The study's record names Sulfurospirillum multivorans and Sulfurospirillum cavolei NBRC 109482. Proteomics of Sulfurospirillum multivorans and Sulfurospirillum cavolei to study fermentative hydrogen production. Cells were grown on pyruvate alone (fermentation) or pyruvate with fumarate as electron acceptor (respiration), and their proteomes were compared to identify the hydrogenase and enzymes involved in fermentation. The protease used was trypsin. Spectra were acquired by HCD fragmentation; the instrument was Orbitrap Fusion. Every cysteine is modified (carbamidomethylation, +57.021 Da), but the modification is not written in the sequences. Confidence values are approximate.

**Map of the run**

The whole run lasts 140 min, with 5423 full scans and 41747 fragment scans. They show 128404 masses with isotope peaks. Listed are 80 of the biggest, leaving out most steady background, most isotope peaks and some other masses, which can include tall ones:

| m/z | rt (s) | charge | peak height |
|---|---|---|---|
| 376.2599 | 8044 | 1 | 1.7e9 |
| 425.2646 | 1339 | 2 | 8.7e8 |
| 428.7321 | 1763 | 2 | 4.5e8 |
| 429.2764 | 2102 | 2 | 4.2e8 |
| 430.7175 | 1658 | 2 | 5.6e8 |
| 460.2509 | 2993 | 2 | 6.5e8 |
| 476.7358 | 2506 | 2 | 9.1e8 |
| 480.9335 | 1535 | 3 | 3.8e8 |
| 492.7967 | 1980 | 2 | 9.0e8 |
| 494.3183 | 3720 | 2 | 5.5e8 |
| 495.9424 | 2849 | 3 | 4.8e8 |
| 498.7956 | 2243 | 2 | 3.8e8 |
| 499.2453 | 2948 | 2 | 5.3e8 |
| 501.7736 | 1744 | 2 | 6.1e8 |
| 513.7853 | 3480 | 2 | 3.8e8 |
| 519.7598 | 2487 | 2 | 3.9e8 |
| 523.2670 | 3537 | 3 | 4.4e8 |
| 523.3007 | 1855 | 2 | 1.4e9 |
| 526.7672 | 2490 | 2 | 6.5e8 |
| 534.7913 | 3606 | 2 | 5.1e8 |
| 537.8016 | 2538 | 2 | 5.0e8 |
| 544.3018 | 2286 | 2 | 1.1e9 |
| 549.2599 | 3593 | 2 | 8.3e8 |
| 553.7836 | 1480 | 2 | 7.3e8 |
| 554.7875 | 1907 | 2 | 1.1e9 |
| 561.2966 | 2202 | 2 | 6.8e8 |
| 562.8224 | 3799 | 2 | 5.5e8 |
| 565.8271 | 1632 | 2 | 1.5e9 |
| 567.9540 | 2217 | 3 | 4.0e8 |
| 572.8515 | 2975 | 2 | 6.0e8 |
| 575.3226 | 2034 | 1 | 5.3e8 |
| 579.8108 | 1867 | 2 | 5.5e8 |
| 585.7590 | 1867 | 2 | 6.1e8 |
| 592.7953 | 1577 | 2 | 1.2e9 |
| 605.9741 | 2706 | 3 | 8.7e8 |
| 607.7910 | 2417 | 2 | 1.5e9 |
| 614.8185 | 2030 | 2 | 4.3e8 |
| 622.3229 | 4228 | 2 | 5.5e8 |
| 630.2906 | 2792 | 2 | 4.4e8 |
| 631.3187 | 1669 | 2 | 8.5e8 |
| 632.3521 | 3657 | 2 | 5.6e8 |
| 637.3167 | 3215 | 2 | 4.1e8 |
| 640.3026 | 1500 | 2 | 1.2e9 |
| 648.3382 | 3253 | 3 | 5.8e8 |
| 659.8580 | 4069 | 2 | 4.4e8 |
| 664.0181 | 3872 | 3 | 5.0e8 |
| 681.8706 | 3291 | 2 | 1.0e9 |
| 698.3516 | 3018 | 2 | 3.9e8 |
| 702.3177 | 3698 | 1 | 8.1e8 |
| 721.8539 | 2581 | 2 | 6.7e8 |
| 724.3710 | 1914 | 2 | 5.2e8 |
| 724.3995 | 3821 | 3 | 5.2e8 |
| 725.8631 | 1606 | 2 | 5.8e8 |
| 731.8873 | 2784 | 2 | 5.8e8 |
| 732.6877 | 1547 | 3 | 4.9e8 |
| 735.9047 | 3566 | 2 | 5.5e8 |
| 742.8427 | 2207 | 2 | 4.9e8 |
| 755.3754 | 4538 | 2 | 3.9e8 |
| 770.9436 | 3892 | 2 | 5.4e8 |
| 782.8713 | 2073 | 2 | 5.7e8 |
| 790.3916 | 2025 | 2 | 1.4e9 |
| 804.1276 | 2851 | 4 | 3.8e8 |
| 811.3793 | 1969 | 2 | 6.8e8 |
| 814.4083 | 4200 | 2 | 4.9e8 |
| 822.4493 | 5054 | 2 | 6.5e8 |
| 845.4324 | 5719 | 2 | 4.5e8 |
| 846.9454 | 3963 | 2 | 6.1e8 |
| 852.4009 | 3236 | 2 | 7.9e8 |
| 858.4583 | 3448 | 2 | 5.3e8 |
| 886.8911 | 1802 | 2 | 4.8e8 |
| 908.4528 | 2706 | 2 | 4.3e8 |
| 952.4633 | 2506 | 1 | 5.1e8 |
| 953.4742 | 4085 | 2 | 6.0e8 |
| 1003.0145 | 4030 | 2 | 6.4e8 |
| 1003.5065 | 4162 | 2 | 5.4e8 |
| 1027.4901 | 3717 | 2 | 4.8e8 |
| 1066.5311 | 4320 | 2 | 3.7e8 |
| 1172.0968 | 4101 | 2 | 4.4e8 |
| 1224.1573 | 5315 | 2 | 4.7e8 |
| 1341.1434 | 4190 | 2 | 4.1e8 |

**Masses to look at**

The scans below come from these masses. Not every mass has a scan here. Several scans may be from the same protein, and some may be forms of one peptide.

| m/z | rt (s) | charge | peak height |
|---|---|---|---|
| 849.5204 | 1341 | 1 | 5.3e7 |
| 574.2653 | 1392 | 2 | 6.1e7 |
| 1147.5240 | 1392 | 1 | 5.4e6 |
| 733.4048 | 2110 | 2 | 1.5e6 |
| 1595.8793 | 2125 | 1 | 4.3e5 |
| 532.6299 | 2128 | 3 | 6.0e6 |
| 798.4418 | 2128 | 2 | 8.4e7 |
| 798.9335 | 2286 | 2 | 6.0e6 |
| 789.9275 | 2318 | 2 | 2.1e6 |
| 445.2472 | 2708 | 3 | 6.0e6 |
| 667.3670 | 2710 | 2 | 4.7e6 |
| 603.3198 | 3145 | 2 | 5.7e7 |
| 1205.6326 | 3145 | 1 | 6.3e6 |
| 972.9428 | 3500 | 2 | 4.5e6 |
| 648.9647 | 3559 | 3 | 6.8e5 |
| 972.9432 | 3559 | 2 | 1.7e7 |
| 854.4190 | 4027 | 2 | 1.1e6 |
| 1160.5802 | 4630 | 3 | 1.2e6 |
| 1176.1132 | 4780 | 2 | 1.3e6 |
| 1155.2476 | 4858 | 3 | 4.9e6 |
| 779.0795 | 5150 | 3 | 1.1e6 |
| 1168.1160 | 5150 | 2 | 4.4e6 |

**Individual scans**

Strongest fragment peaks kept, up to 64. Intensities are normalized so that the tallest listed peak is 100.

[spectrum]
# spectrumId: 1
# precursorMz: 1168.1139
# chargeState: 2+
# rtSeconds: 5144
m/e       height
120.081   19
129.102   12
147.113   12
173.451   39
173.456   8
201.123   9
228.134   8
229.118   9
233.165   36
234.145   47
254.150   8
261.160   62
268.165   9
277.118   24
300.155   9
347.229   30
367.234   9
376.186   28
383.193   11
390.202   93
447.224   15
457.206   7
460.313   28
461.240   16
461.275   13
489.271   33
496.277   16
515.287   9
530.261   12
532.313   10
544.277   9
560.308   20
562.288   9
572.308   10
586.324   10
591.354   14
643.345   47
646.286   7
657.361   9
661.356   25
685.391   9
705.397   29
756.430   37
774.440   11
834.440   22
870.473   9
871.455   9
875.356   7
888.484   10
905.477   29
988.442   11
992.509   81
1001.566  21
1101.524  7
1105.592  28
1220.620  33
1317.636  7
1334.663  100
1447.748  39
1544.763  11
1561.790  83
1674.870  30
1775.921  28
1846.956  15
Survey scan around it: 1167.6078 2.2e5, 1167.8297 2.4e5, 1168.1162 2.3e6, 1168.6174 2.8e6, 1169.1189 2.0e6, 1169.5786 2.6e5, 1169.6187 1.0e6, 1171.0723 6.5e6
Possible peptides:
* LFEVATLNINDISAENMLISK (99%)
Protein: L-proline glycine betaine binding ABC transporter protein ProX (proX, A0AA86AIF1)
Annotation: 1334.66 [y(12)] | 390.20 [b(3)] | 1561.79 [y(14)] | 992.51 [y(9)] | 261.16 [b(2)] | 643.35 [b(6)-H2O] | 234.15 [y(2)] | 1447.75 [y(13)] | 756.43 [b(7)-H2O] | 233.17 [a(2)] | 489.27 [b(4)] | 1220.62 [y(11)] | 347.23 [y(3)] | 1674.87 [y(15)] | 905.48 [y(8)] | 705.40 [y(6)] | 376.19 [internal-FEV] | 1105.59 [y(10)] | 1775.92 [y(16)] | 460.31 [y(4)] | 661.36 [b(6)] | 277.12 [internal-FE] | 834.44 [y(7)] | 1001.57 [b(9)] | 560.31 [b(5)] | 120.08 [immonium F] | 447.22 [internal-FEVA] | 1846.96 [y(17)] | 591.35 [y(5)] | 461.28 [a(4)] | 147.11 [y(1)] | 129.10 [y(1)-H2O] | 1544.76 [y(14)-NH3] | 774.44 [b(7)] | 532.31 [a(5)] | 888.48 [b(8)] | 870.47 [b(8)-H2O] | 229.12 [internal-EV] | 300.16 [internal-EVA] | 871.46 [b(8)-NH3] | 201.12 [internal-IS] | 228.13 [internal-LN] | 457.21 [internal-NIND] | 1317.64 [y(12)-NH3]

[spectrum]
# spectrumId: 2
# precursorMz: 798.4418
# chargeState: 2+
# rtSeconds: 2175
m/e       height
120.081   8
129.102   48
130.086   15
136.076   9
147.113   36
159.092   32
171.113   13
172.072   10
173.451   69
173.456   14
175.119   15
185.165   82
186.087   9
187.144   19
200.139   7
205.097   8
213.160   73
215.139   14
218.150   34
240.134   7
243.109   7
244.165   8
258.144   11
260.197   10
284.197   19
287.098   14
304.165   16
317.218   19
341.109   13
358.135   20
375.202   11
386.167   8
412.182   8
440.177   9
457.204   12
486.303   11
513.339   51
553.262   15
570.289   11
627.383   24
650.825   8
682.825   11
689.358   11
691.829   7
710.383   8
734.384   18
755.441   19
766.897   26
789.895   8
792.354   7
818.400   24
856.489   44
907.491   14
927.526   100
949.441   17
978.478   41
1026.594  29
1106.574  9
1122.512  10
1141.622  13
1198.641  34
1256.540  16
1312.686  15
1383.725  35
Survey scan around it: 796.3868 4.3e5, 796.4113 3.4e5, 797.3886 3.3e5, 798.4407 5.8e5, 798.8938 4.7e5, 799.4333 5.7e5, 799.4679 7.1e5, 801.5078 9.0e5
Possible peptides:
* IVANGDVATQNPVVAK (99%)
Protein: L-proline glycine betaine binding ABC transporter protein ProX (proX, A0AA86AIF1)
Annotation: 927.53 [y(9)] | 185.17 [a(2)] | 213.16 [b(2)] | 513.34 [y(5)] | 129.10 [y(1)-H2O] | 856.49 [y(8)] | 147.11 [y(1)] | 1383.73 [y(14)] | 1198.64 [y(12)] | 218.15 [y(2)] | 1026.59 [y(10)] | 627.38 [y(6)] | 358.14 [internal-ANGD] | 317.22 [y(3)] | 755.44 [y(7)] | 284.20 [b(3)] | 130.09 [y(1)-NH3] | 1312.69 [y(13)] | 553.26 [b(6)-NH3] | 287.10 [internal-NGD] | 1141.62 [y(11)] | 171.11 [internal-VA] | 570.29 [b(6)] | 172.07 [internal-NG] | 186.09 [internal-AN] | 386.17 [internal-NGDV] | 200.14 [y(2)-H2O] | 243.11 [internal-QN]

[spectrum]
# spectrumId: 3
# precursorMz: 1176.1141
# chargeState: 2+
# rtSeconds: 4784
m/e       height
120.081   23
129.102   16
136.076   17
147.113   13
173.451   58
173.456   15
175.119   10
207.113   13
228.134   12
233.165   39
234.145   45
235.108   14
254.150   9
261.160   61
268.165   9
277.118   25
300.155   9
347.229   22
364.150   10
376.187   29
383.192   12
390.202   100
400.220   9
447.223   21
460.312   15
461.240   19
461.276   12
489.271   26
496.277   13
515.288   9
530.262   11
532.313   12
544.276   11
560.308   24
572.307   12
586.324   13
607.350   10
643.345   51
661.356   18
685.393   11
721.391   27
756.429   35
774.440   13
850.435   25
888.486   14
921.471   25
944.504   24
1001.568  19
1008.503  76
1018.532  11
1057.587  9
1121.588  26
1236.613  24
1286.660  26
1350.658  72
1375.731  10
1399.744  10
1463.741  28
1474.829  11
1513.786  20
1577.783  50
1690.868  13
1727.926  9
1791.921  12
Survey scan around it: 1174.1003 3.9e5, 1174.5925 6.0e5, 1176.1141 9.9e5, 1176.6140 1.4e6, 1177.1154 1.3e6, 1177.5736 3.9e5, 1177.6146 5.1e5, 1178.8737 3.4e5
Compared with scan 1, this peptide measures about 16.00 Da heavier. The peaks in common include scan 1's b(6), b(7), b(8), b(9), y(1), y(2), y(3) and y(4). Shifted by that mass: scan 1's y(5) to 607.35, y(6) to 721.39, y(7) to 850.44, y(8) to 921.47, y(9) to 1008.50.
Possible peptides:
* LFEVATLNINDISAENM[Oxidation]LISK (99%)
Protein: L-proline glycine betaine binding ABC transporter protein ProX (proX, A0AA86AIF1)
Annotation: 390.20 [b(3)] | 1008.50 [y(9)] | 1350.66 [y(12)] | 261.16 [b(2)] | 643.35 [b(6)-H2O] | 1577.78 [y(14)] | 234.15 [y(2)] | 233.17 [a(2)] | 756.43 [b(7)-H2O] | 376.19 [internal-FEV] | 1463.74 [y(13)] | 721.39 [y(6)] | 489.27 [b(4)] | 1286.66 [y(12)-CH4SO] | 1121.59 [y(10)] | 277.12 [internal-FE] | 850.44 [y(7)] | 921.47 [y(8)] | 560.31 [b(5)] | 944.50 [y(9)-CH4SO] | 1236.61 [y(11)] | 120.08 [immonium F] | 347.23 [y(3)] | 447.22 [internal-FEVA] | 1513.79 [y(14)-CH4SO] | 1001.57 [b(9)] | 461.24 [internal-M[Oxidation]LIS] | 661.36 [b(6)] | 129.10 [y(1)-H2O] | 460.31 [y(4)] | 888.49 [b(8)] | 1690.87 [y(15)] | 147.11 [y(1)] | 774.44 [b(7)] | 461.28 [a(4)] | 1791.92 [y(16)] | 532.31 [a(5)] | 228.13 [internal-LN] | 607.35 [y(5)] | 1399.74 [y(13)-CH4SO] | 1057.59 [y(10)-CH4SO] | 300.16 [internal-EVA] | 1727.93 [y(16)-CH4SO] | 400.22 [internal-ATLN]

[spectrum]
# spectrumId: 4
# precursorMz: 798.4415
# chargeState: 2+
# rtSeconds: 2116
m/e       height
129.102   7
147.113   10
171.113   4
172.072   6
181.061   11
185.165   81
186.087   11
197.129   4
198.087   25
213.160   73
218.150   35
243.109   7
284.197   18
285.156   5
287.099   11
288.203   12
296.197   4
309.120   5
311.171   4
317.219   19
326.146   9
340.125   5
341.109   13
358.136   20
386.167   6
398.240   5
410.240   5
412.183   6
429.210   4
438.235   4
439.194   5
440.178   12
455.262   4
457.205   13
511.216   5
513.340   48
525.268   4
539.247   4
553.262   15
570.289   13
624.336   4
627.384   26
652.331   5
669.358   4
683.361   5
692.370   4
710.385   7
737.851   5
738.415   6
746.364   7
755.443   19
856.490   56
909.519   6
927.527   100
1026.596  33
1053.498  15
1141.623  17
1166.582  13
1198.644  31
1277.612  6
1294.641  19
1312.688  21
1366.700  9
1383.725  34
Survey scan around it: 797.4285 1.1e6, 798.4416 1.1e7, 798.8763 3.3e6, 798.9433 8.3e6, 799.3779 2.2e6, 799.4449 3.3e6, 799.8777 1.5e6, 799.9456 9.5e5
The same precursor as scan 2. Shared peaks include scan 2's y(7), y(8), y(9), y(10), y(11), y(12), y(13) and y(14).
Possible peptides:
* IVANGDVATQNPVVAK (99%)
Protein: L-proline glycine betaine binding ABC transporter protein ProX (proX, A0AA86AIF1)
Annotation: 927.53 [y(9)] | 185.17 [a(2)] | 213.16 [b(2)] | 856.49 [y(8)] | 513.34 [y(5)] | 218.15 [y(2)] | 1383.73 [y(14)] | 1026.60 [y(10)] | 1198.64 [y(12)] | 627.38 [y(6)] | 1312.69 [y(13)] | 358.14 [internal-ANGD] | 317.22 [y(3)] | 755.44 [y(7)] | 284.20 [b(3)] | 1141.62 [y(11)] | 553.26 [b(6)-NH3] | 570.29 [b(6)] | 287.10 [internal-NGD] | 186.09 [internal-AN] | 147.11 [y(1)] | 1366.70 [y(14)-NH3] | 129.10 [y(1)-H2O] | 243.11 [internal-QN] | 386.17 [internal-NGDV] | 172.07 [internal-NG] | 738.42 [y(7)-NH3] | 909.52 [y(9)-H2O] | 398.24 [b(4)] | 652.33 [b(7)-NH3] | 410.24 [internal-NPVV] | 683.36 [y(14)-H2O²⁺] | 285.16 [internal-VAN] | 455.26 [b(5)] | 692.37 [y(14)²⁺] | 669.36 [b(7)] | 311.17 [internal-NPV] | 171.11 [internal-VA] | 296.20 [internal-PVV] | 197.13 [internal-PV] | 438.24 [b(5)-NH3]

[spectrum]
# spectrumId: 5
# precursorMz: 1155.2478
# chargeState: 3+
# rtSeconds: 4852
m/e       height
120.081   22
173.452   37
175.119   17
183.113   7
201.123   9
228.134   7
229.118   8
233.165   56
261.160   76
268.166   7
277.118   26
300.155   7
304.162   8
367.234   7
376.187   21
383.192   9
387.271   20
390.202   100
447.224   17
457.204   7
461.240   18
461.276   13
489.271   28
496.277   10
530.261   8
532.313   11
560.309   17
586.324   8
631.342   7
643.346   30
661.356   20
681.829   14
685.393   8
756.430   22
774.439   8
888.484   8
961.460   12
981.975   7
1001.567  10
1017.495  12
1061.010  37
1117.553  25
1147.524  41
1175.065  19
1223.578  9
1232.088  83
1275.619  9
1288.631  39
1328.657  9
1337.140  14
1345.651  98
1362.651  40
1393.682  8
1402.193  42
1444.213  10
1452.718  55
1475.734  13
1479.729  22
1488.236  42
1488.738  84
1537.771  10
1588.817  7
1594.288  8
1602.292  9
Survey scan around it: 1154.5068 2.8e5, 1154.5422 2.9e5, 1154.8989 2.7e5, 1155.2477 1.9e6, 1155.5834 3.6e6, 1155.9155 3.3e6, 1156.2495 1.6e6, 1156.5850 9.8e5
Compared with scan 1, this peptide measures about 1128.51 Da heavier. Recurring here: scan 1's b(2), b(3), b(4), b(5), b(6), b(7), b(8) and b(9). Moved by the same mass: scan 1's y(1) to 1275.62 (y(11) here), y(2) to 1362.65 (y(12) here), y(3) to 1475.73 (y(13) here), y(4) to 1588.82 (y(14) here).
Possible peptides:
* LFEVATLNINDISAENMLISKGENSEEDIVR (99%)
Protein: L-proline glycine betaine binding ABC transporter protein ProX (proX, A0AA86AIF1)
Annotation: 390.20 [b(3)] | 1345.65 [y(24)²⁺] | 1488.74 [y(27)²⁺ iso1] | 1232.09 [y(22)²⁺] | 261.16 [b(2)] | 233.17 [a(2)] | 1452.72 [y(26)²⁺] | 1402.19 [y(25)²⁺] | 1488.24 [y(27)²⁺] | 1147.52 [y(10)] | 1362.65 [y(12)] | 1288.63 [y(23)²⁺] | 1061.01 [y(19)²⁺] | 643.35 [b(6)-H2O] | 489.27 [b(4)] | 277.12 [internal-FE] | 1117.55 [y(20)²⁺] | 120.08 [immonium F] | 1479.73 [y(27)-NH3²⁺] | 756.43 [b(7)-H2O] | 376.19 [internal-FEV] | 387.27 [y(3)] | 661.36 [b(6)] | 1175.07 [y(21)²⁺] | 447.22 [internal-FEVA] | 175.12 [y(1)] | 560.31 [b(5)] | 1337.14 [y(24)-NH3²⁺] | 681.83 [y(12)²⁺] | 461.28 [a(4)] | 1475.73 [y(13)] | 1017.50 [y(18)²⁺] | 961.46 [y(8)] | 532.31 [a(5)] | 1001.57 [b(9)] | 1444.21 [y(26)-NH3²⁺] | 1537.77 [y(28)²⁺] | 1223.58 [y(22)-NH3²⁺] | 201.12 [internal-IS] | 1275.62 [y(11)] | 1602.29 [y(29)²⁺] | 229.12 [internal-EV] | 1393.68 [y(25)-NH3²⁺] | 774.44 [b(7)] | 888.48 [b(8)] | 631.34 [y(5)] | 228.13 [internal-LN] | 183.11 [internal-IS-H2O] | 981.98 [y(17)²⁺] | 300.16 [internal-EVA] | 457.20 [internal-NIND] | 1588.82 [y(14)]

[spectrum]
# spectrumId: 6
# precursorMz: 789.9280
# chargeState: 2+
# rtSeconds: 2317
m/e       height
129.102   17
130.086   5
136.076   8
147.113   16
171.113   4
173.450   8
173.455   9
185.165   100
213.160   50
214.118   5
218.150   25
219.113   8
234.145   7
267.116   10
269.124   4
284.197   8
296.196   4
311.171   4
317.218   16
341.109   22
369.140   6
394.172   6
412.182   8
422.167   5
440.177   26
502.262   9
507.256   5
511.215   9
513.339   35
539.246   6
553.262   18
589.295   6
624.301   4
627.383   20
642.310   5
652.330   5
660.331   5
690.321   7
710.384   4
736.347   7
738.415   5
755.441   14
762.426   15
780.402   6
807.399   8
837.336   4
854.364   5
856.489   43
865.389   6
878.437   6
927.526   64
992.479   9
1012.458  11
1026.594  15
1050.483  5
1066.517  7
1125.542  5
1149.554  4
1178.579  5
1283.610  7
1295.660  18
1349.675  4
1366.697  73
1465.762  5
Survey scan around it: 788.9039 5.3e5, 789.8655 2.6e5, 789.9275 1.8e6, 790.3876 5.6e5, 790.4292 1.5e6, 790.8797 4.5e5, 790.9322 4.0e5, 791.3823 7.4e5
Relative to scan 4, the neutral mass is about 17.03 Da lighter. The peaks in common include scan 4's y(2), y(3), y(5), y(6), y(7), y(8), y(9) and y(10). Moved by the same mass: that scan's b(6) to 553.26, b(7) to 652.33, y(13) to 1295.66, y(14) to 1366.70.
Possible peptides:
* IVAN[Ammonia-loss]GDVATQNPVVAK (70%)
Protein: L-proline glycine betaine binding ABC transporter protein ProX (proX, A0AA86AIF1), if the peptide is right
Annotation: 185.17 [a(2)] | 1366.70 [y(14)] | 927.53 [y(9)] | 213.16 [b(2)] | 856.49 [y(8)] | 513.34 [y(5)] | 218.15 [y(2)] | 341.11 [internal-AN[Ammonia-loss]GD] | 627.38 [y(6)] | 1295.66 [y(13)] | 553.26 [b(6)] | 129.10 [y(1)-H2O] | 317.22 [y(3)] | 147.11 [y(1)] | 1026.59 [y(10)] | 755.44 [y(7)] | 284.20 [b(3)] | 1066.52 [b(11)] | 369.14 [internal-N[Ammonia-loss]GDV] | 738.42 [y(7)-NH3] | 652.33 [b(7)] | 130.09 [y(1)-NH3] | 1465.76 [y(15)] | 311.17 [internal-NPV] | 171.11 [internal-VA] | 296.20 [internal-PVV] | 1349.68 [y(14)-NH3]

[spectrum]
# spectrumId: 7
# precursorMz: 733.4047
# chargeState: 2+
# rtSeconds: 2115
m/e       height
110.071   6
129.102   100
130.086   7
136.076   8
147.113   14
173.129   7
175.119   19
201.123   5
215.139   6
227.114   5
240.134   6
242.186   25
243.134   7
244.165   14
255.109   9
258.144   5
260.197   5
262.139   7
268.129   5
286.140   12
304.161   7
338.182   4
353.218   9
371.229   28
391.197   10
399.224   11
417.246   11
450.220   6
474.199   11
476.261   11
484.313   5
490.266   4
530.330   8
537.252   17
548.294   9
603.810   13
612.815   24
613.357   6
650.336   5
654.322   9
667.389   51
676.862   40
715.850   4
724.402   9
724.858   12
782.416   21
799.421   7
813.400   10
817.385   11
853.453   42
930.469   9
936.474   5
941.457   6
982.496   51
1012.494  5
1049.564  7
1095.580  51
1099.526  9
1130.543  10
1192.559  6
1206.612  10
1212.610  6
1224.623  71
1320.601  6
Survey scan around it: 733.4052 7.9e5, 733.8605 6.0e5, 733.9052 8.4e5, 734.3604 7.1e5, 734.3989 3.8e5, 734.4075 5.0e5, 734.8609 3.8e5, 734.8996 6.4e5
Possible peptides:
* LKELEADHIIER (99%)
Protein: Transcriptional regulator (SMUL_2605, A0AA86ANC1)
Annotation: 1224.62 [y(10)] | 1095.58 [y(9)] | 982.50 [y(8)] | 667.39 [y(5)] | 853.45 [y(7)] | 676.86 [y(11)²⁺] | 371.23 [b(3)] | 242.19 [b(2)] | 612.82 [y(10)²⁺] | 782.42 [y(6)] | 175.12 [y(1)] | 603.81 [y(10)-H2O²⁺] | 417.25 [y(3)] | 1206.61 [y(10)-H2O] | 353.22 [b(3)-H2O] | 724.40 [precursor-H2O²⁺] | 548.29 [y(9)²⁺] | 530.33 [y(4)] | 243.13 [internal-EL] | 304.16 [y(2)] | 1049.56 [b(9)] | 799.42 [b(7)] | 215.14 [internal-EL-CO] | 240.13 [internal-KE-H2O] | 613.36 [b(5)] | 110.07 [immonium H] | 484.31 [b(4)] | 258.14 [internal-KE] | 936.47 [b(8)]

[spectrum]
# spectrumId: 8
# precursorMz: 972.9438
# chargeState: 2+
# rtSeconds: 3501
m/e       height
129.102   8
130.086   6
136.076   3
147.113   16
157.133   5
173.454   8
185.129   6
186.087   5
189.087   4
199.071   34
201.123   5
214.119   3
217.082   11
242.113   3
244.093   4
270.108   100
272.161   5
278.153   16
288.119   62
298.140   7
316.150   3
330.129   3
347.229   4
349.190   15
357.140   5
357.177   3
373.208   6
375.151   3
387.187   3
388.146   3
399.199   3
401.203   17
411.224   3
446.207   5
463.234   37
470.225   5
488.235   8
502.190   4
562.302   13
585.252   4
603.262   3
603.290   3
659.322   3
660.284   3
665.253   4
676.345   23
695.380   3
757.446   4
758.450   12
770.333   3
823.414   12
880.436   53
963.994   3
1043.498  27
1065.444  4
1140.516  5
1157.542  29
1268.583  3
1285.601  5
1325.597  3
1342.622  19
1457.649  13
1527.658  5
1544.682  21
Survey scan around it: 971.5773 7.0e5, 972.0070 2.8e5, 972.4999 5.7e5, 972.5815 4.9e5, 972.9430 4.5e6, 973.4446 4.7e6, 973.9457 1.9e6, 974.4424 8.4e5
Possible peptides:
* DTALSN[Deamidated]GQNYGFNVNAMK (99%)
Protein: L-proline glycine betaine binding ABC transporter protein ProX (proX, A0AA86AIF1)
Annotation: 270.11 [b(3)-H2O] | 288.12 [b(3)] | 880.44 [y(8)] | 463.23 [y(4)] | 199.07 [b(2)-H2O] | 1157.54 [y(10)] | 1043.50 [y(9)] | 676.35 [y(6)] | 1544.68 [y(14)] | 1342.62 [y(12)] | 401.20 [b(4)] | 278.15 [y(2)] | 147.11 [y(1)] | 349.19 [y(3)] | 562.30 [y(5)] | 1457.65 [y(13)] | 823.41 [y(7)] | 217.08 [b(2)] | 129.10 [y(1)-H2O] | 488.24 [b(5)] | 298.14 [internal-LSN[Deamidated]-H2O] | 130.09 [y(1)-NH3] | 373.21 [a(4)] | 185.13 [internal-AL] | 201.12 [internal-LS] | 186.09 [internal-GQ] | 1527.66 [y(14)-NH3] | 446.21 [y(4)-NH3] | 470.23 [b(5)-H2O] | 157.13 [internal-AL-CO] | 1285.60 [y(11)] | 272.16 [internal-ALS] | 1140.52 [y(10)-NH3] | 189.09 [a(2)] | 1065.44 [b(10)] | 585.25 [b(6)-H2O] | 1325.60 [y(12)-NH3] | 388.15 [internal-SN[Deamidated]GQ] | 1268.58 [y(11)-NH3] | 770.33 [b(8)-H2O] | 136.08 [immonium Y] | 660.28 [b(7)] | 316.15 [internal-LSN[Deamidated]] | 399.20 [internal-NVNA] | 603.26 [b(6)] | 387.19 [internal-ALSN[Deamidated]] | 214.12 [internal-NV] | 659.32 [y(6)-NH3]

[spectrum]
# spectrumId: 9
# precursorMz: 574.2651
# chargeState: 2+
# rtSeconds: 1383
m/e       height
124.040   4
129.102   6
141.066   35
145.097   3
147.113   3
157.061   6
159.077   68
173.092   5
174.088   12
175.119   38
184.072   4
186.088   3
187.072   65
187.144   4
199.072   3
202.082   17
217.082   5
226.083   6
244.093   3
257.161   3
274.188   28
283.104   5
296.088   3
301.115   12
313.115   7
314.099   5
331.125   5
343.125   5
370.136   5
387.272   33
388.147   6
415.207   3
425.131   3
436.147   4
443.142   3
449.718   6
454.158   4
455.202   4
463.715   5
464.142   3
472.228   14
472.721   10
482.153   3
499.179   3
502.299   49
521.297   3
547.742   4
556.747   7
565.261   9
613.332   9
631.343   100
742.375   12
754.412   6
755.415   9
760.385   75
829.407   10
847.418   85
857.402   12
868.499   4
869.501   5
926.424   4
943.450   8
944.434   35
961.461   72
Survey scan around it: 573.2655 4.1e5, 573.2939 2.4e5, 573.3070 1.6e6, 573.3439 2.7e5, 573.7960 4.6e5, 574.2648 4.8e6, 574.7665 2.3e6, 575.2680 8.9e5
Compared with scan 5, this peptide measures about 2316.21 Da lighter. Shared peaks include scan 5's y(1), y(3), y(5) and y(8).
Possible peptides:
* GENSEEDIVR (99%)
Protein: L-proline glycine betaine binding ABC transporter protein ProX (proX, A0AA86AIF1)
Annotation: 631.34 [y(5)] | 847.42 [y(7)] | 760.39 [y(6)] | 961.46 [y(8)] | 159.08 [a(2)] | 187.07 [b(2)] | 502.30 [y(4)] | 175.12 [y(1)] | 944.43 [y(8)-NH3] | 387.27 [y(3)] | 274.19 [y(2)] | 202.08 [internal-NS] | 472.23 [y(8)-H2O²⁺] | 301.12 [b(3)] | 174.09 [internal-NS-CO] | 742.38 [y(6)-H2O] | 829.41 [y(7)-H2O] | 472.72 [y(8)-NH3²⁺] | 613.33 [y(5)-H2O] | 565.26 [precursor-H2O²⁺] | 943.45 [y(8)-H2O] | 313.12 [internal-ENS-H2O] | 226.08 [internal-EN-H2O] | 388.15 [b(4)] | 283.10 [b(3)-H2O] | 370.14 [b(4)-H2O] | 331.13 [internal-ENS] | 217.08 [internal-SE] | 184.07 [internal-NS-H2O] | 257.16 [y(2)-NH3] | 199.07 [internal-SE-H2O] | 415.21 [y(7)-H2O²⁺] | 244.09 [internal-EN] | 499.18 [b(5)-H2O]

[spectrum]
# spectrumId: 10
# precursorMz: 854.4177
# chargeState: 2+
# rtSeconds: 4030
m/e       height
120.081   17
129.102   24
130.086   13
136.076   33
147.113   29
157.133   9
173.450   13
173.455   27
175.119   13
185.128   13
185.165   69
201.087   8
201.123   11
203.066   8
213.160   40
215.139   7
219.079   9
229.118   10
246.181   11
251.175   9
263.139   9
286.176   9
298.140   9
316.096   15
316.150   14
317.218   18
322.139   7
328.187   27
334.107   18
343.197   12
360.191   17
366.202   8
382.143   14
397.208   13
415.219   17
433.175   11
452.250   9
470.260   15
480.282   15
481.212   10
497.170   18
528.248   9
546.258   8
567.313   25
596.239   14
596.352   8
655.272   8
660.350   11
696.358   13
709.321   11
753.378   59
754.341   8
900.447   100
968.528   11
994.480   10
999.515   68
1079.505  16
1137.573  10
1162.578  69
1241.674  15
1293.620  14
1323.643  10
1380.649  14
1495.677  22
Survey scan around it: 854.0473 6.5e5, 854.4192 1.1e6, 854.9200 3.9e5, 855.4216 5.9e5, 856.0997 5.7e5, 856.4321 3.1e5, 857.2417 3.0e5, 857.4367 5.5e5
Possible peptides:
* VLDSMYVFGESYAVK (99%)
Protein: Transcriptional regulator (SMUL_2605, A0AA86ANC1)
Annotation: 900.45 [y(8)] | 185.17 [a(2)] | 1162.58 [y(10)] | 999.52 [y(9)] | 753.38 [y(7)] | 213.16 [b(2)] | 136.08 [immonium Y] | 147.11 [y(1)] | 328.19 [b(3)] | 567.31 [y(5)] | 129.10 [y(1)-H2O] | 1495.68 [y(13)] | 317.22 [y(3)] | 497.17 [internal-DSMY] | 334.11 [internal-DSM] | 120.08 [immonium F] | 415.22 [b(4)] | 316.10 [internal-DSM-H2O] | 480.28 [y(4)] | 316.15 [internal-LDS] | 382.14 [internal-SMY] | 1380.65 [y(12)] | 1293.62 [y(11)] | 696.36 [y(6)] | 130.09 [y(1)-NH3] | 397.21 [b(4)-H2O] | 246.18 [y(2)] | 201.12 [internal-LD-CO] | 709.32 [b(6)] | 229.12 [internal-LD] | 481.21 [internal-SMYV] | 263.14 [internal-YV] | 219.08 [internal-SM] | 298.14 [internal-LDS-H2O] | 528.25 [b(5)-H2O] | 546.26 [b(5)] | 203.07 [internal-DS] | 322.14 [internal-SYA]

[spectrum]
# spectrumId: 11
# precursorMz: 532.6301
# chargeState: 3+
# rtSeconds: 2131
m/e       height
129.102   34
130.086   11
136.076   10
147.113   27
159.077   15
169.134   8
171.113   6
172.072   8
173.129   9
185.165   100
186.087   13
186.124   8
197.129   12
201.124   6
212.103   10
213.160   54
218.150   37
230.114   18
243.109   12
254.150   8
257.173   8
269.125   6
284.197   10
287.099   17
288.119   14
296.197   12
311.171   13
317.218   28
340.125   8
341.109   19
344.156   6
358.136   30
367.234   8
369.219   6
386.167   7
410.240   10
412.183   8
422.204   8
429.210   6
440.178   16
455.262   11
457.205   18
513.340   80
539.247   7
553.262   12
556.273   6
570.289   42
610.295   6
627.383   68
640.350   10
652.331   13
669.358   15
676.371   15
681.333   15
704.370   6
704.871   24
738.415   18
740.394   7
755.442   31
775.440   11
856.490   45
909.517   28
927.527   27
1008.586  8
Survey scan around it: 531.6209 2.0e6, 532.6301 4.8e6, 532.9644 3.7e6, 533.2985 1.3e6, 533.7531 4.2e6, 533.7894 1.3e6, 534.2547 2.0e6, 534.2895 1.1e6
Same neutral mass as scan 4, at another charge and at about the same time. Recurring here: that scan's y(1), y(2), y(3), y(5), y(6), y(7), y(8) and y(9).
Possible peptides:
* IVANGDVATQNPVVAK (99%)
Protein: L-proline glycine betaine binding ABC transporter protein ProX (proX, A0AA86AIF1)
Annotation: 185.17 [a(2)] | 513.34 [y(5)] | 627.38 [y(6)] | 213.16 [b(2)] | 856.49 [y(8)] | 570.29 [b(6)] | 218.15 [y(2)] | 129.10 [y(1)-H2O] | 755.44 [y(7)] | 358.14 [internal-ANGD] | 909.52 [y(9)-H2O] | 317.22 [y(3)] | 927.53 [y(9)] | 147.11 [y(1)] | 738.42 [y(7)-NH3] | 230.11 [internal-TQ] | 287.10 [internal-NGD] | 669.36 [b(7)] | 652.33 [b(7)-NH3] | 186.09 [internal-AN] | 311.17 [internal-NPV] | 197.13 [internal-PV] | 553.26 [b(6)-NH3] | 296.20 [internal-PVV] | 243.11 [internal-QN] | 455.26 [b(5)] | 130.09 [y(1)-NH3] | 212.10 [internal-NP] | 410.24 [internal-NPVV] | 284.20 [b(3)] | 257.17 [y(5)²⁺] | 367.23 [internal-PVVA] | 1008.59 [y(10)-H2O] | 169.13 [internal-PV-CO] | 172.07 [internal-NG] | 386.17 [internal-NGDV] | 740.39 [b(8)] | 171.11 [internal-VA] | 344.16 [internal-TQN] | 201.12 [y(2)-NH3]

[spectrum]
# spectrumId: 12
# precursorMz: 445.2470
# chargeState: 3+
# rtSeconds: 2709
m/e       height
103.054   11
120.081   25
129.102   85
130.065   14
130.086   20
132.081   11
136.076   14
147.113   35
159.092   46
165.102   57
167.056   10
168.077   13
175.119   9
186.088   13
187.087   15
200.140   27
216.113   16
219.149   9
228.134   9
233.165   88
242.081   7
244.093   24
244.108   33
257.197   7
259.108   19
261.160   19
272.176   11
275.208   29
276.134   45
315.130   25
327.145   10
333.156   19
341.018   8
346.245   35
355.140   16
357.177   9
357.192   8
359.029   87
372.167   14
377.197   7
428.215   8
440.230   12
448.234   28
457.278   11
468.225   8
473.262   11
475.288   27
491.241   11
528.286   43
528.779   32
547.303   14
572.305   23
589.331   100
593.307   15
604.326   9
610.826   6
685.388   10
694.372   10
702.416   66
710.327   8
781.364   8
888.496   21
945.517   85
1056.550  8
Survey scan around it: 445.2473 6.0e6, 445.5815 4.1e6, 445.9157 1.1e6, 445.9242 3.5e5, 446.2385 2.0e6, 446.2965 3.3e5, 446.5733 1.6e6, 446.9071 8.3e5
Possible peptides:
* IFQGWINEAKK (99%)
Protein: L-proline glycine betaine binding ABC transporter protein ProX (proX, A0AA86AIF1)
Annotation: 589.33 [y(5)] | 233.17 [a(2)] | 945.52 [y(8)] | 129.10 [y(1)-H2O] | 702.42 [y(6)] | 159.09 [immonium W] | 276.13 [internal-FQ] | 528.29 [y(9)-H2O²⁺] | 346.25 [y(3)] | 147.11 [y(1)] | 244.11 [internal-GW] | 528.78 [y(9)-NH3²⁺] | 275.21 [y(2)] | 475.29 [y(4)] | 200.14 [internal-AK] | 120.08 [immonium F] | 315.13 [internal-NEA] | 244.09 [internal-NE] | 572.31 [y(5)-NH3] | 888.50 [y(7)] | 130.09 [y(1)-NH3] | 261.16 [b(2)] | 333.16 [internal-FQG] | 216.11 [internal-GW-CO] | 372.17 [internal-QGW] | 186.09 [internal-QG] | 473.26 [y(8)²⁺] | 457.28 [y(4)-H2O] | 685.39 [y(6)-NH3] | 357.18 [internal-INE] | 228.13 [internal-IN] | 1056.55 [y(9)-NH3] | 357.19 [internal-GWI] | 428.22 [internal-INEA] | 257.20 [y(2)-H2O] | 610.83 [y(10)²⁺]

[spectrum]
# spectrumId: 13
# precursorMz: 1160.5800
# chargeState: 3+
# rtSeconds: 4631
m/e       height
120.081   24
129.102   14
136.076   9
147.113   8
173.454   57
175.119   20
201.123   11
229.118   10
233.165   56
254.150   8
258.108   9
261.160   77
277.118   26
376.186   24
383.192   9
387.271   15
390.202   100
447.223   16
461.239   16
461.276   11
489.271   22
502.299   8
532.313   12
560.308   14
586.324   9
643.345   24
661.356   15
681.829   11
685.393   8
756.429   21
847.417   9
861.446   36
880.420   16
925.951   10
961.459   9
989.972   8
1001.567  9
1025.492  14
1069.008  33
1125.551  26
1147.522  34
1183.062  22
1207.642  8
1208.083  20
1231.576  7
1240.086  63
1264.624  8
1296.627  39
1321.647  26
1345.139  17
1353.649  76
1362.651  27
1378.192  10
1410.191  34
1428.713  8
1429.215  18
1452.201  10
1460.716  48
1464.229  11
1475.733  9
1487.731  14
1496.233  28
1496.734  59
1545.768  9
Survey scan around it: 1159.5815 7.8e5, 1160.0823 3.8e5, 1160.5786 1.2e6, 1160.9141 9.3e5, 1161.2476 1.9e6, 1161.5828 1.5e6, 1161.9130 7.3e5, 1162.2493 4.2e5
Compared with scan 5, this peptide measures about 16.00 Da heavier. Recurring here: scan 5's b(9), y(1), y(3), y(8), y(10), y(12), y(12)²⁺ and y(13). Shifted by that mass, divided by the ion's charge: that scan's y(17)²⁺ to 989.97, y(18)²⁺ to 1025.49, y(19)²⁺ to 1069.01, y(20)²⁺ to 1125.55, y(21)²⁺ to 1183.06.
Possible peptides:
* LFEVATLNINDISAENM[Oxidation]LISKGENSEEDIVR (99%)
Protein: L-proline glycine betaine binding ABC transporter protein ProX (proX, A0AA86AIF1)
Annotation: 390.20 [b(3)] | 261.16 [b(2)] | 1353.65 [y(24)²⁺] | 1240.09 [y(22)²⁺] | 1496.73 [y(27)²⁺ iso1] | 233.17 [a(2)] | 1460.72 [y(26)²⁺] | 1296.63 [y(23)²⁺] | 1147.52 [y(10)] | 1410.19 [y(25)²⁺] | 1069.01 [y(19)²⁺] | 1496.23 [y(27)²⁺] | 1362.65 [y(12)] | 1321.65 [y(24)-CH4SO²⁺] | 1125.55 [y(20)²⁺] | 277.12 [internal-FE] | 120.08 [immonium F] | 643.35 [b(6)-H2O] | 376.19 [internal-FEV] | 1183.06 [y(21)²⁺] | 489.27 [b(4)] | 756.43 [b(7)-H2O] | 1208.08 [y(22)-CH4SO²⁺] | 175.12 [y(1)] | 1429.22 [y(26)-CH4SO²⁺ iso1] | 1345.14 [y(24)-NH3²⁺] | 447.22 [internal-FEVA] | 387.27 [y(3)] | 661.36 [b(6)] | 1025.49 [y(18)²⁺] | 560.31 [b(5)] | 1487.73 [y(27)-NH3²⁺] | 532.31 [a(5)] | 461.28 [a(4)] | 1464.23 [y(27)-CH4SO²⁺] | 681.83 [y(12)²⁺] | 201.12 [internal-IS] | 1452.20 [y(26)-NH3²⁺] | 1378.19 [y(25)-CH4SO²⁺] | 229.12 [internal-EV] | 1001.57 [b(9)] | 1545.77 [y(28)²⁺] | 847.42 [y(7)] | 1475.73 [y(13)] | 961.46 [y(8)] | 502.30 [y(4)] | 1264.62 [y(23)-CH4SO²⁺] | 989.97 [y(17)²⁺] | 1428.71 [y(26)-CH4SO²⁺] | 1231.58 [y(22)-NH3²⁺]

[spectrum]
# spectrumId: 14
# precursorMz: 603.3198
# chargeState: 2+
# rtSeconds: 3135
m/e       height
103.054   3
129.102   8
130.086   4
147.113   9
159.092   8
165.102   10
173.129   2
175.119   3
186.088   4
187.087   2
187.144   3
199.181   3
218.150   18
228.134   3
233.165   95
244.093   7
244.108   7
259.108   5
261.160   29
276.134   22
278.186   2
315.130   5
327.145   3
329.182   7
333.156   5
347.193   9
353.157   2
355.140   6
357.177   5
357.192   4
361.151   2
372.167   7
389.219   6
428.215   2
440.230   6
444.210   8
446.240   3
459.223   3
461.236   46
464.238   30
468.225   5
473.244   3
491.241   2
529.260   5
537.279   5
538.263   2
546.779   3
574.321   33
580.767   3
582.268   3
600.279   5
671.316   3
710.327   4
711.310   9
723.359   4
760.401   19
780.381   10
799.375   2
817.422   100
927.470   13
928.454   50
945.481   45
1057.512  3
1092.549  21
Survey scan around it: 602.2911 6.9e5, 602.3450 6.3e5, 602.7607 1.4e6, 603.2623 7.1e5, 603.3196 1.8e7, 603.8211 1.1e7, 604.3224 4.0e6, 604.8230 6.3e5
Against scan 12, this peptide measures about 128.09 Da lighter. Recurring here: scan 12's b(2) and y(1). Shifted by that mass: that scan's y(3) to 218.15 (y(2) here), y(4) to 347.19 (y(3) here), y(5) to 461.24 (y(4) here), y(6) to 574.32 (y(5) here), y(7) to 760.40 (y(6) here).
Possible peptides:
* IFQGWINEAK (99%)
Protein: L-proline glycine betaine binding ABC transporter protein ProX (proX, A0AA86AIF1)
Annotation: 817.42 [y(7)] | 233.17 [a(2)] | 928.45 [y(8)-NH3] | 461.24 [y(4)] | 945.48 [y(8)] | 574.32 [y(5)] | 464.24 [y(8)-H2O²⁺] | 261.16 [b(2)] | 276.13 [internal-FQ] | 1092.55 [y(9)] | 760.40 [y(6)] | 218.15 [y(2)] | 927.47 [y(8)-H2O] | 147.11 [y(1)] | 347.19 [y(3)] | 444.21 [y(4)-NH3] | 159.09 [immonium W] | 129.10 [y(1)-H2O] | 372.17 [internal-QGW] | 329.18 [y(3)-H2O] | 244.09 [internal-NE] | 244.11 [internal-GW] | 389.22 [b(3)] | 315.13 [internal-NEA] | 333.16 [internal-FQG] | 357.18 [internal-INE] | 130.09 [y(1)-NH3] | 186.09 [internal-QG] | 357.19 [internal-GWI] | 473.24 [y(8)²⁺] | 228.13 [internal-IN] | 546.78 [y(9)²⁺] | 446.24 [b(4)] | 428.22 [internal-INEA] | 538.26 [y(9)-NH3²⁺]

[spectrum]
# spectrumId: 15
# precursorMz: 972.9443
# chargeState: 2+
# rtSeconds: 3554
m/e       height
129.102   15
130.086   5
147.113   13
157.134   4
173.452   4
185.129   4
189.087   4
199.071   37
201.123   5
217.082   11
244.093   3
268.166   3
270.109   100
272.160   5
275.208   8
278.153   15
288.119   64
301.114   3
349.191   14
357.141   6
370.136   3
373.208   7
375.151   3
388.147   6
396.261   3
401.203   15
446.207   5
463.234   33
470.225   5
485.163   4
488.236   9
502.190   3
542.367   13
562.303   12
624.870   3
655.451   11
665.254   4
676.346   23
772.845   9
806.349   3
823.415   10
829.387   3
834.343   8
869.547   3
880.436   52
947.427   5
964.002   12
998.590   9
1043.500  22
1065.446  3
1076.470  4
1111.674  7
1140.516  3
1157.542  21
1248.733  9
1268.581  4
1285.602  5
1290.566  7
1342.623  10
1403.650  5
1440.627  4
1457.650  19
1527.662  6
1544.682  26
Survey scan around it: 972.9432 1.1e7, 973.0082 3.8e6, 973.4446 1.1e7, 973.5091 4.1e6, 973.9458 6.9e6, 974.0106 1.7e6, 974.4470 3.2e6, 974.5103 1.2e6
Same precursor as scan 8. Recurring here: scan 8's y(7), y(8), y(9), y(10), y(11), y(12), y(13) and y(14).
Possible peptides:
* DTALSN[Deamidated]GQNYGFNVNAMK (99%)
Protein: L-proline glycine betaine binding ABC transporter protein ProX (proX, A0AA86AIF1)
Annotation: 270.11 [b(3)-H2O] | 288.12 [b(3)] | 880.44 [y(8)] | 199.07 [b(2)-H2O] | 463.23 [y(4)] | 1544.68 [y(14)] | 676.35 [y(6)] | 1043.50 [y(9)] | 1157.54 [y(10)] | 1457.65 [y(13)] | 401.20 [b(4)] | 278.15 [y(2)] | 129.10 [y(1)-H2O] | 349.19 [y(3)] | 147.11 [y(1)] | 562.30 [y(5)] | 217.08 [b(2)] | 1342.62 [y(12)] | 823.42 [y(7)] | 488.24 [b(5)] | 772.85 [y(14)²⁺] | 373.21 [a(4)] | 1527.66 [y(14)-NH3] | 388.15 [internal-SN[Deamidated]GQ] | 1285.60 [y(11)] | 201.12 [internal-LS] | 272.16 [internal-ALS] | 130.09 [y(1)-NH3] | 446.21 [y(4)-NH3] | 470.23 [b(5)-H2O] | 185.13 [internal-AL] | 157.13 [internal-AL-CO] | 1268.58 [y(11)-NH3] | 189.09 [a(2)] | 1440.63 [y(13)-NH3] | 829.39 [y(15)²⁺] | 301.11 [internal-N[Deamidated]GQ] | 1065.45 [b(10)] | 1140.52 [y(10)-NH3]

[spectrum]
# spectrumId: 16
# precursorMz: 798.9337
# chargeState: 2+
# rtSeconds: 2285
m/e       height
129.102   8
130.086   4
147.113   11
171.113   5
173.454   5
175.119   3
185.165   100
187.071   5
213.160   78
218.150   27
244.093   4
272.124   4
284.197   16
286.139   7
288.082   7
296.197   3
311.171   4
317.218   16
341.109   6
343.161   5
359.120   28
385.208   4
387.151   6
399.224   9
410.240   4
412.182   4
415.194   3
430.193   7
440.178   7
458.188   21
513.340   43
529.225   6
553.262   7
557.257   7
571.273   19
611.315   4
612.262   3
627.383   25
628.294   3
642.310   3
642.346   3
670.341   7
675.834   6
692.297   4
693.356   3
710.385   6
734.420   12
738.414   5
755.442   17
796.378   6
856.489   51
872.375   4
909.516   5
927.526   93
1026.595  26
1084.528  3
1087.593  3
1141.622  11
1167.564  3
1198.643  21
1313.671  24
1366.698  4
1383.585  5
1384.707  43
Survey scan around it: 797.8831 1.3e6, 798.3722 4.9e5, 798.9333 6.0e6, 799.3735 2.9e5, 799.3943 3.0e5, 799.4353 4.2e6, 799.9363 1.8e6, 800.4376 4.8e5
Relative to scan 2, the neutral mass is about 0.98 Da heavier. Shared peaks include that scan's y(5), y(6), y(7), y(8), y(9), y(10), y(11) and y(12). Moved by the same mass: scan 2's b(6) to 571.27, y(13) to 1313.67, y(14) to 1384.71.
Possible peptides:
* IVAN[Deamidated]GDVATQNPVVAK (99%)
Protein: L-proline glycine betaine binding ABC transporter protein ProX (proX, A0AA86AIF1)
Annotation: 185.17 [a(2)] | 927.53 [y(9)] | 213.16 [b(2)] | 856.49 [y(8)] | 1384.71 [y(14)] | 513.34 [y(5)] | 359.12 [internal-AN[Deamidated]GD] | 218.15 [y(2)] | 1026.60 [y(10)] | 627.38 [y(6)] | 1313.67 [y(13)] | 1198.64 [y(12)] | 571.27 [b(6)] | 755.44 [y(7)] | 317.22 [y(3)] | 284.20 [b(3)] | 1141.62 [y(11)] | 147.11 [y(1)] | 399.22 [b(4)] | 129.10 [y(1)-H2O] | 670.34 [b(7)] | 288.08 [internal-N[Deamidated]GD] | 553.26 [b(6)-H2O] | 286.14 [internal-VAN[Deamidated]] | 387.15 [internal-N[Deamidated]GDV] | 187.07 [internal-AN[Deamidated]] | 343.16 [internal-VAN[Deamidated]G] | 909.52 [y(9)-H2O] | 171.11 [internal-VA] | 738.41 [y(7)-NH3] | 272.12 [internal-GDV] | 410.24 [internal-NPVV] | 130.09 [y(1)-NH3] | 1366.70 [y(14)-H2O] | 244.09 [internal-AN[Deamidated]G] | 311.17 [internal-NPV] | 642.35 [a(7)] | 1084.53 [b(11)] | 415.19 [internal-ATQN] | 296.20 [internal-PVV]

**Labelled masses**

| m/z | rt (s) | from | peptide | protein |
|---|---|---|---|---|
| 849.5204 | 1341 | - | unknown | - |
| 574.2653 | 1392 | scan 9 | GENSEEDIVR | proX |
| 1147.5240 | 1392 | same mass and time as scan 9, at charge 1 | GENSEEDIVR | proX |
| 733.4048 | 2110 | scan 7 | LKELEADHIIER | Transcriptional regulator (A0AA86ANC1) |
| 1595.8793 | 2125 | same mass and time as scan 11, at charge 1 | IVANGDVATQNPVVAK | proX |
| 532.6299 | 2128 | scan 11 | IVANGDVATQNPVVAK | proX |
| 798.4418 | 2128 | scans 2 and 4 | IVANGDVATQNPVVAK | proX |
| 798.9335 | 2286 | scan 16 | IVAN[Deamidated]GDVATQNPVVAK | proX |
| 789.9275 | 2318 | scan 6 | IVAN[Ammonia-loss]GDVATQNPVVAK (uncertain) | proX, if the peptide is right |
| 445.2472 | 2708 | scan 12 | IFQGWINEAKK | proX |
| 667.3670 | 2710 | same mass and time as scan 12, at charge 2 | IFQGWINEAKK | proX |
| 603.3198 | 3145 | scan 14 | IFQGWINEAK | proX |
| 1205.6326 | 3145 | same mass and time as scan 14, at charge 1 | IFQGWINEAK | proX |
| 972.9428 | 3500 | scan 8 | DTALSN[Deamidated]GQNYGFNVNAMK | proX |
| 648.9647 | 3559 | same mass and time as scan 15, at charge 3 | DTALSN[Deamidated]GQNYGFNVNAMK | proX |
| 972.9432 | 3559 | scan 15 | DTALSN[Deamidated]GQNYGFNVNAMK | proX |
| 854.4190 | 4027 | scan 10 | VLDSMYVFGESYAVK | Transcriptional regulator (A0AA86ANC1) |
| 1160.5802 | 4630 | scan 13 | LFEVATLNINDISAENM[Oxidation]LISKGENSEEDIVR | proX |
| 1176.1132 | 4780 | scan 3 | LFEVATLNINDISAENM[Oxidation]LISK | proX |
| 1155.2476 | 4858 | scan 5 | LFEVATLNINDISAENMLISKGENSEEDIVR | proX |
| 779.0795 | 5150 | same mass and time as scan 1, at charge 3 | LFEVATLNINDISAENMLISK | proX |
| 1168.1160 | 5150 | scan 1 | LFEVATLNINDISAENMLISK | proX |

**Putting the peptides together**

- Scans 1, 2, 3, 4, 5, 8, 9, 11, 12, 13, 14, 15 and 16: 7 peptides of L-proline glycine betaine binding ABC transporter protein ProX (proX, A0AA86AIF1). These scans cover residues 246-310 and 322-332 of its 335 residues. Scan 6 may belong here too.
- Scans 7 and 10: 2 peptides of Transcriptional regulator (SMUL_2605, A0AA86ANC1). These scans cover residues 58-69 and 93-107 of its 114 residues.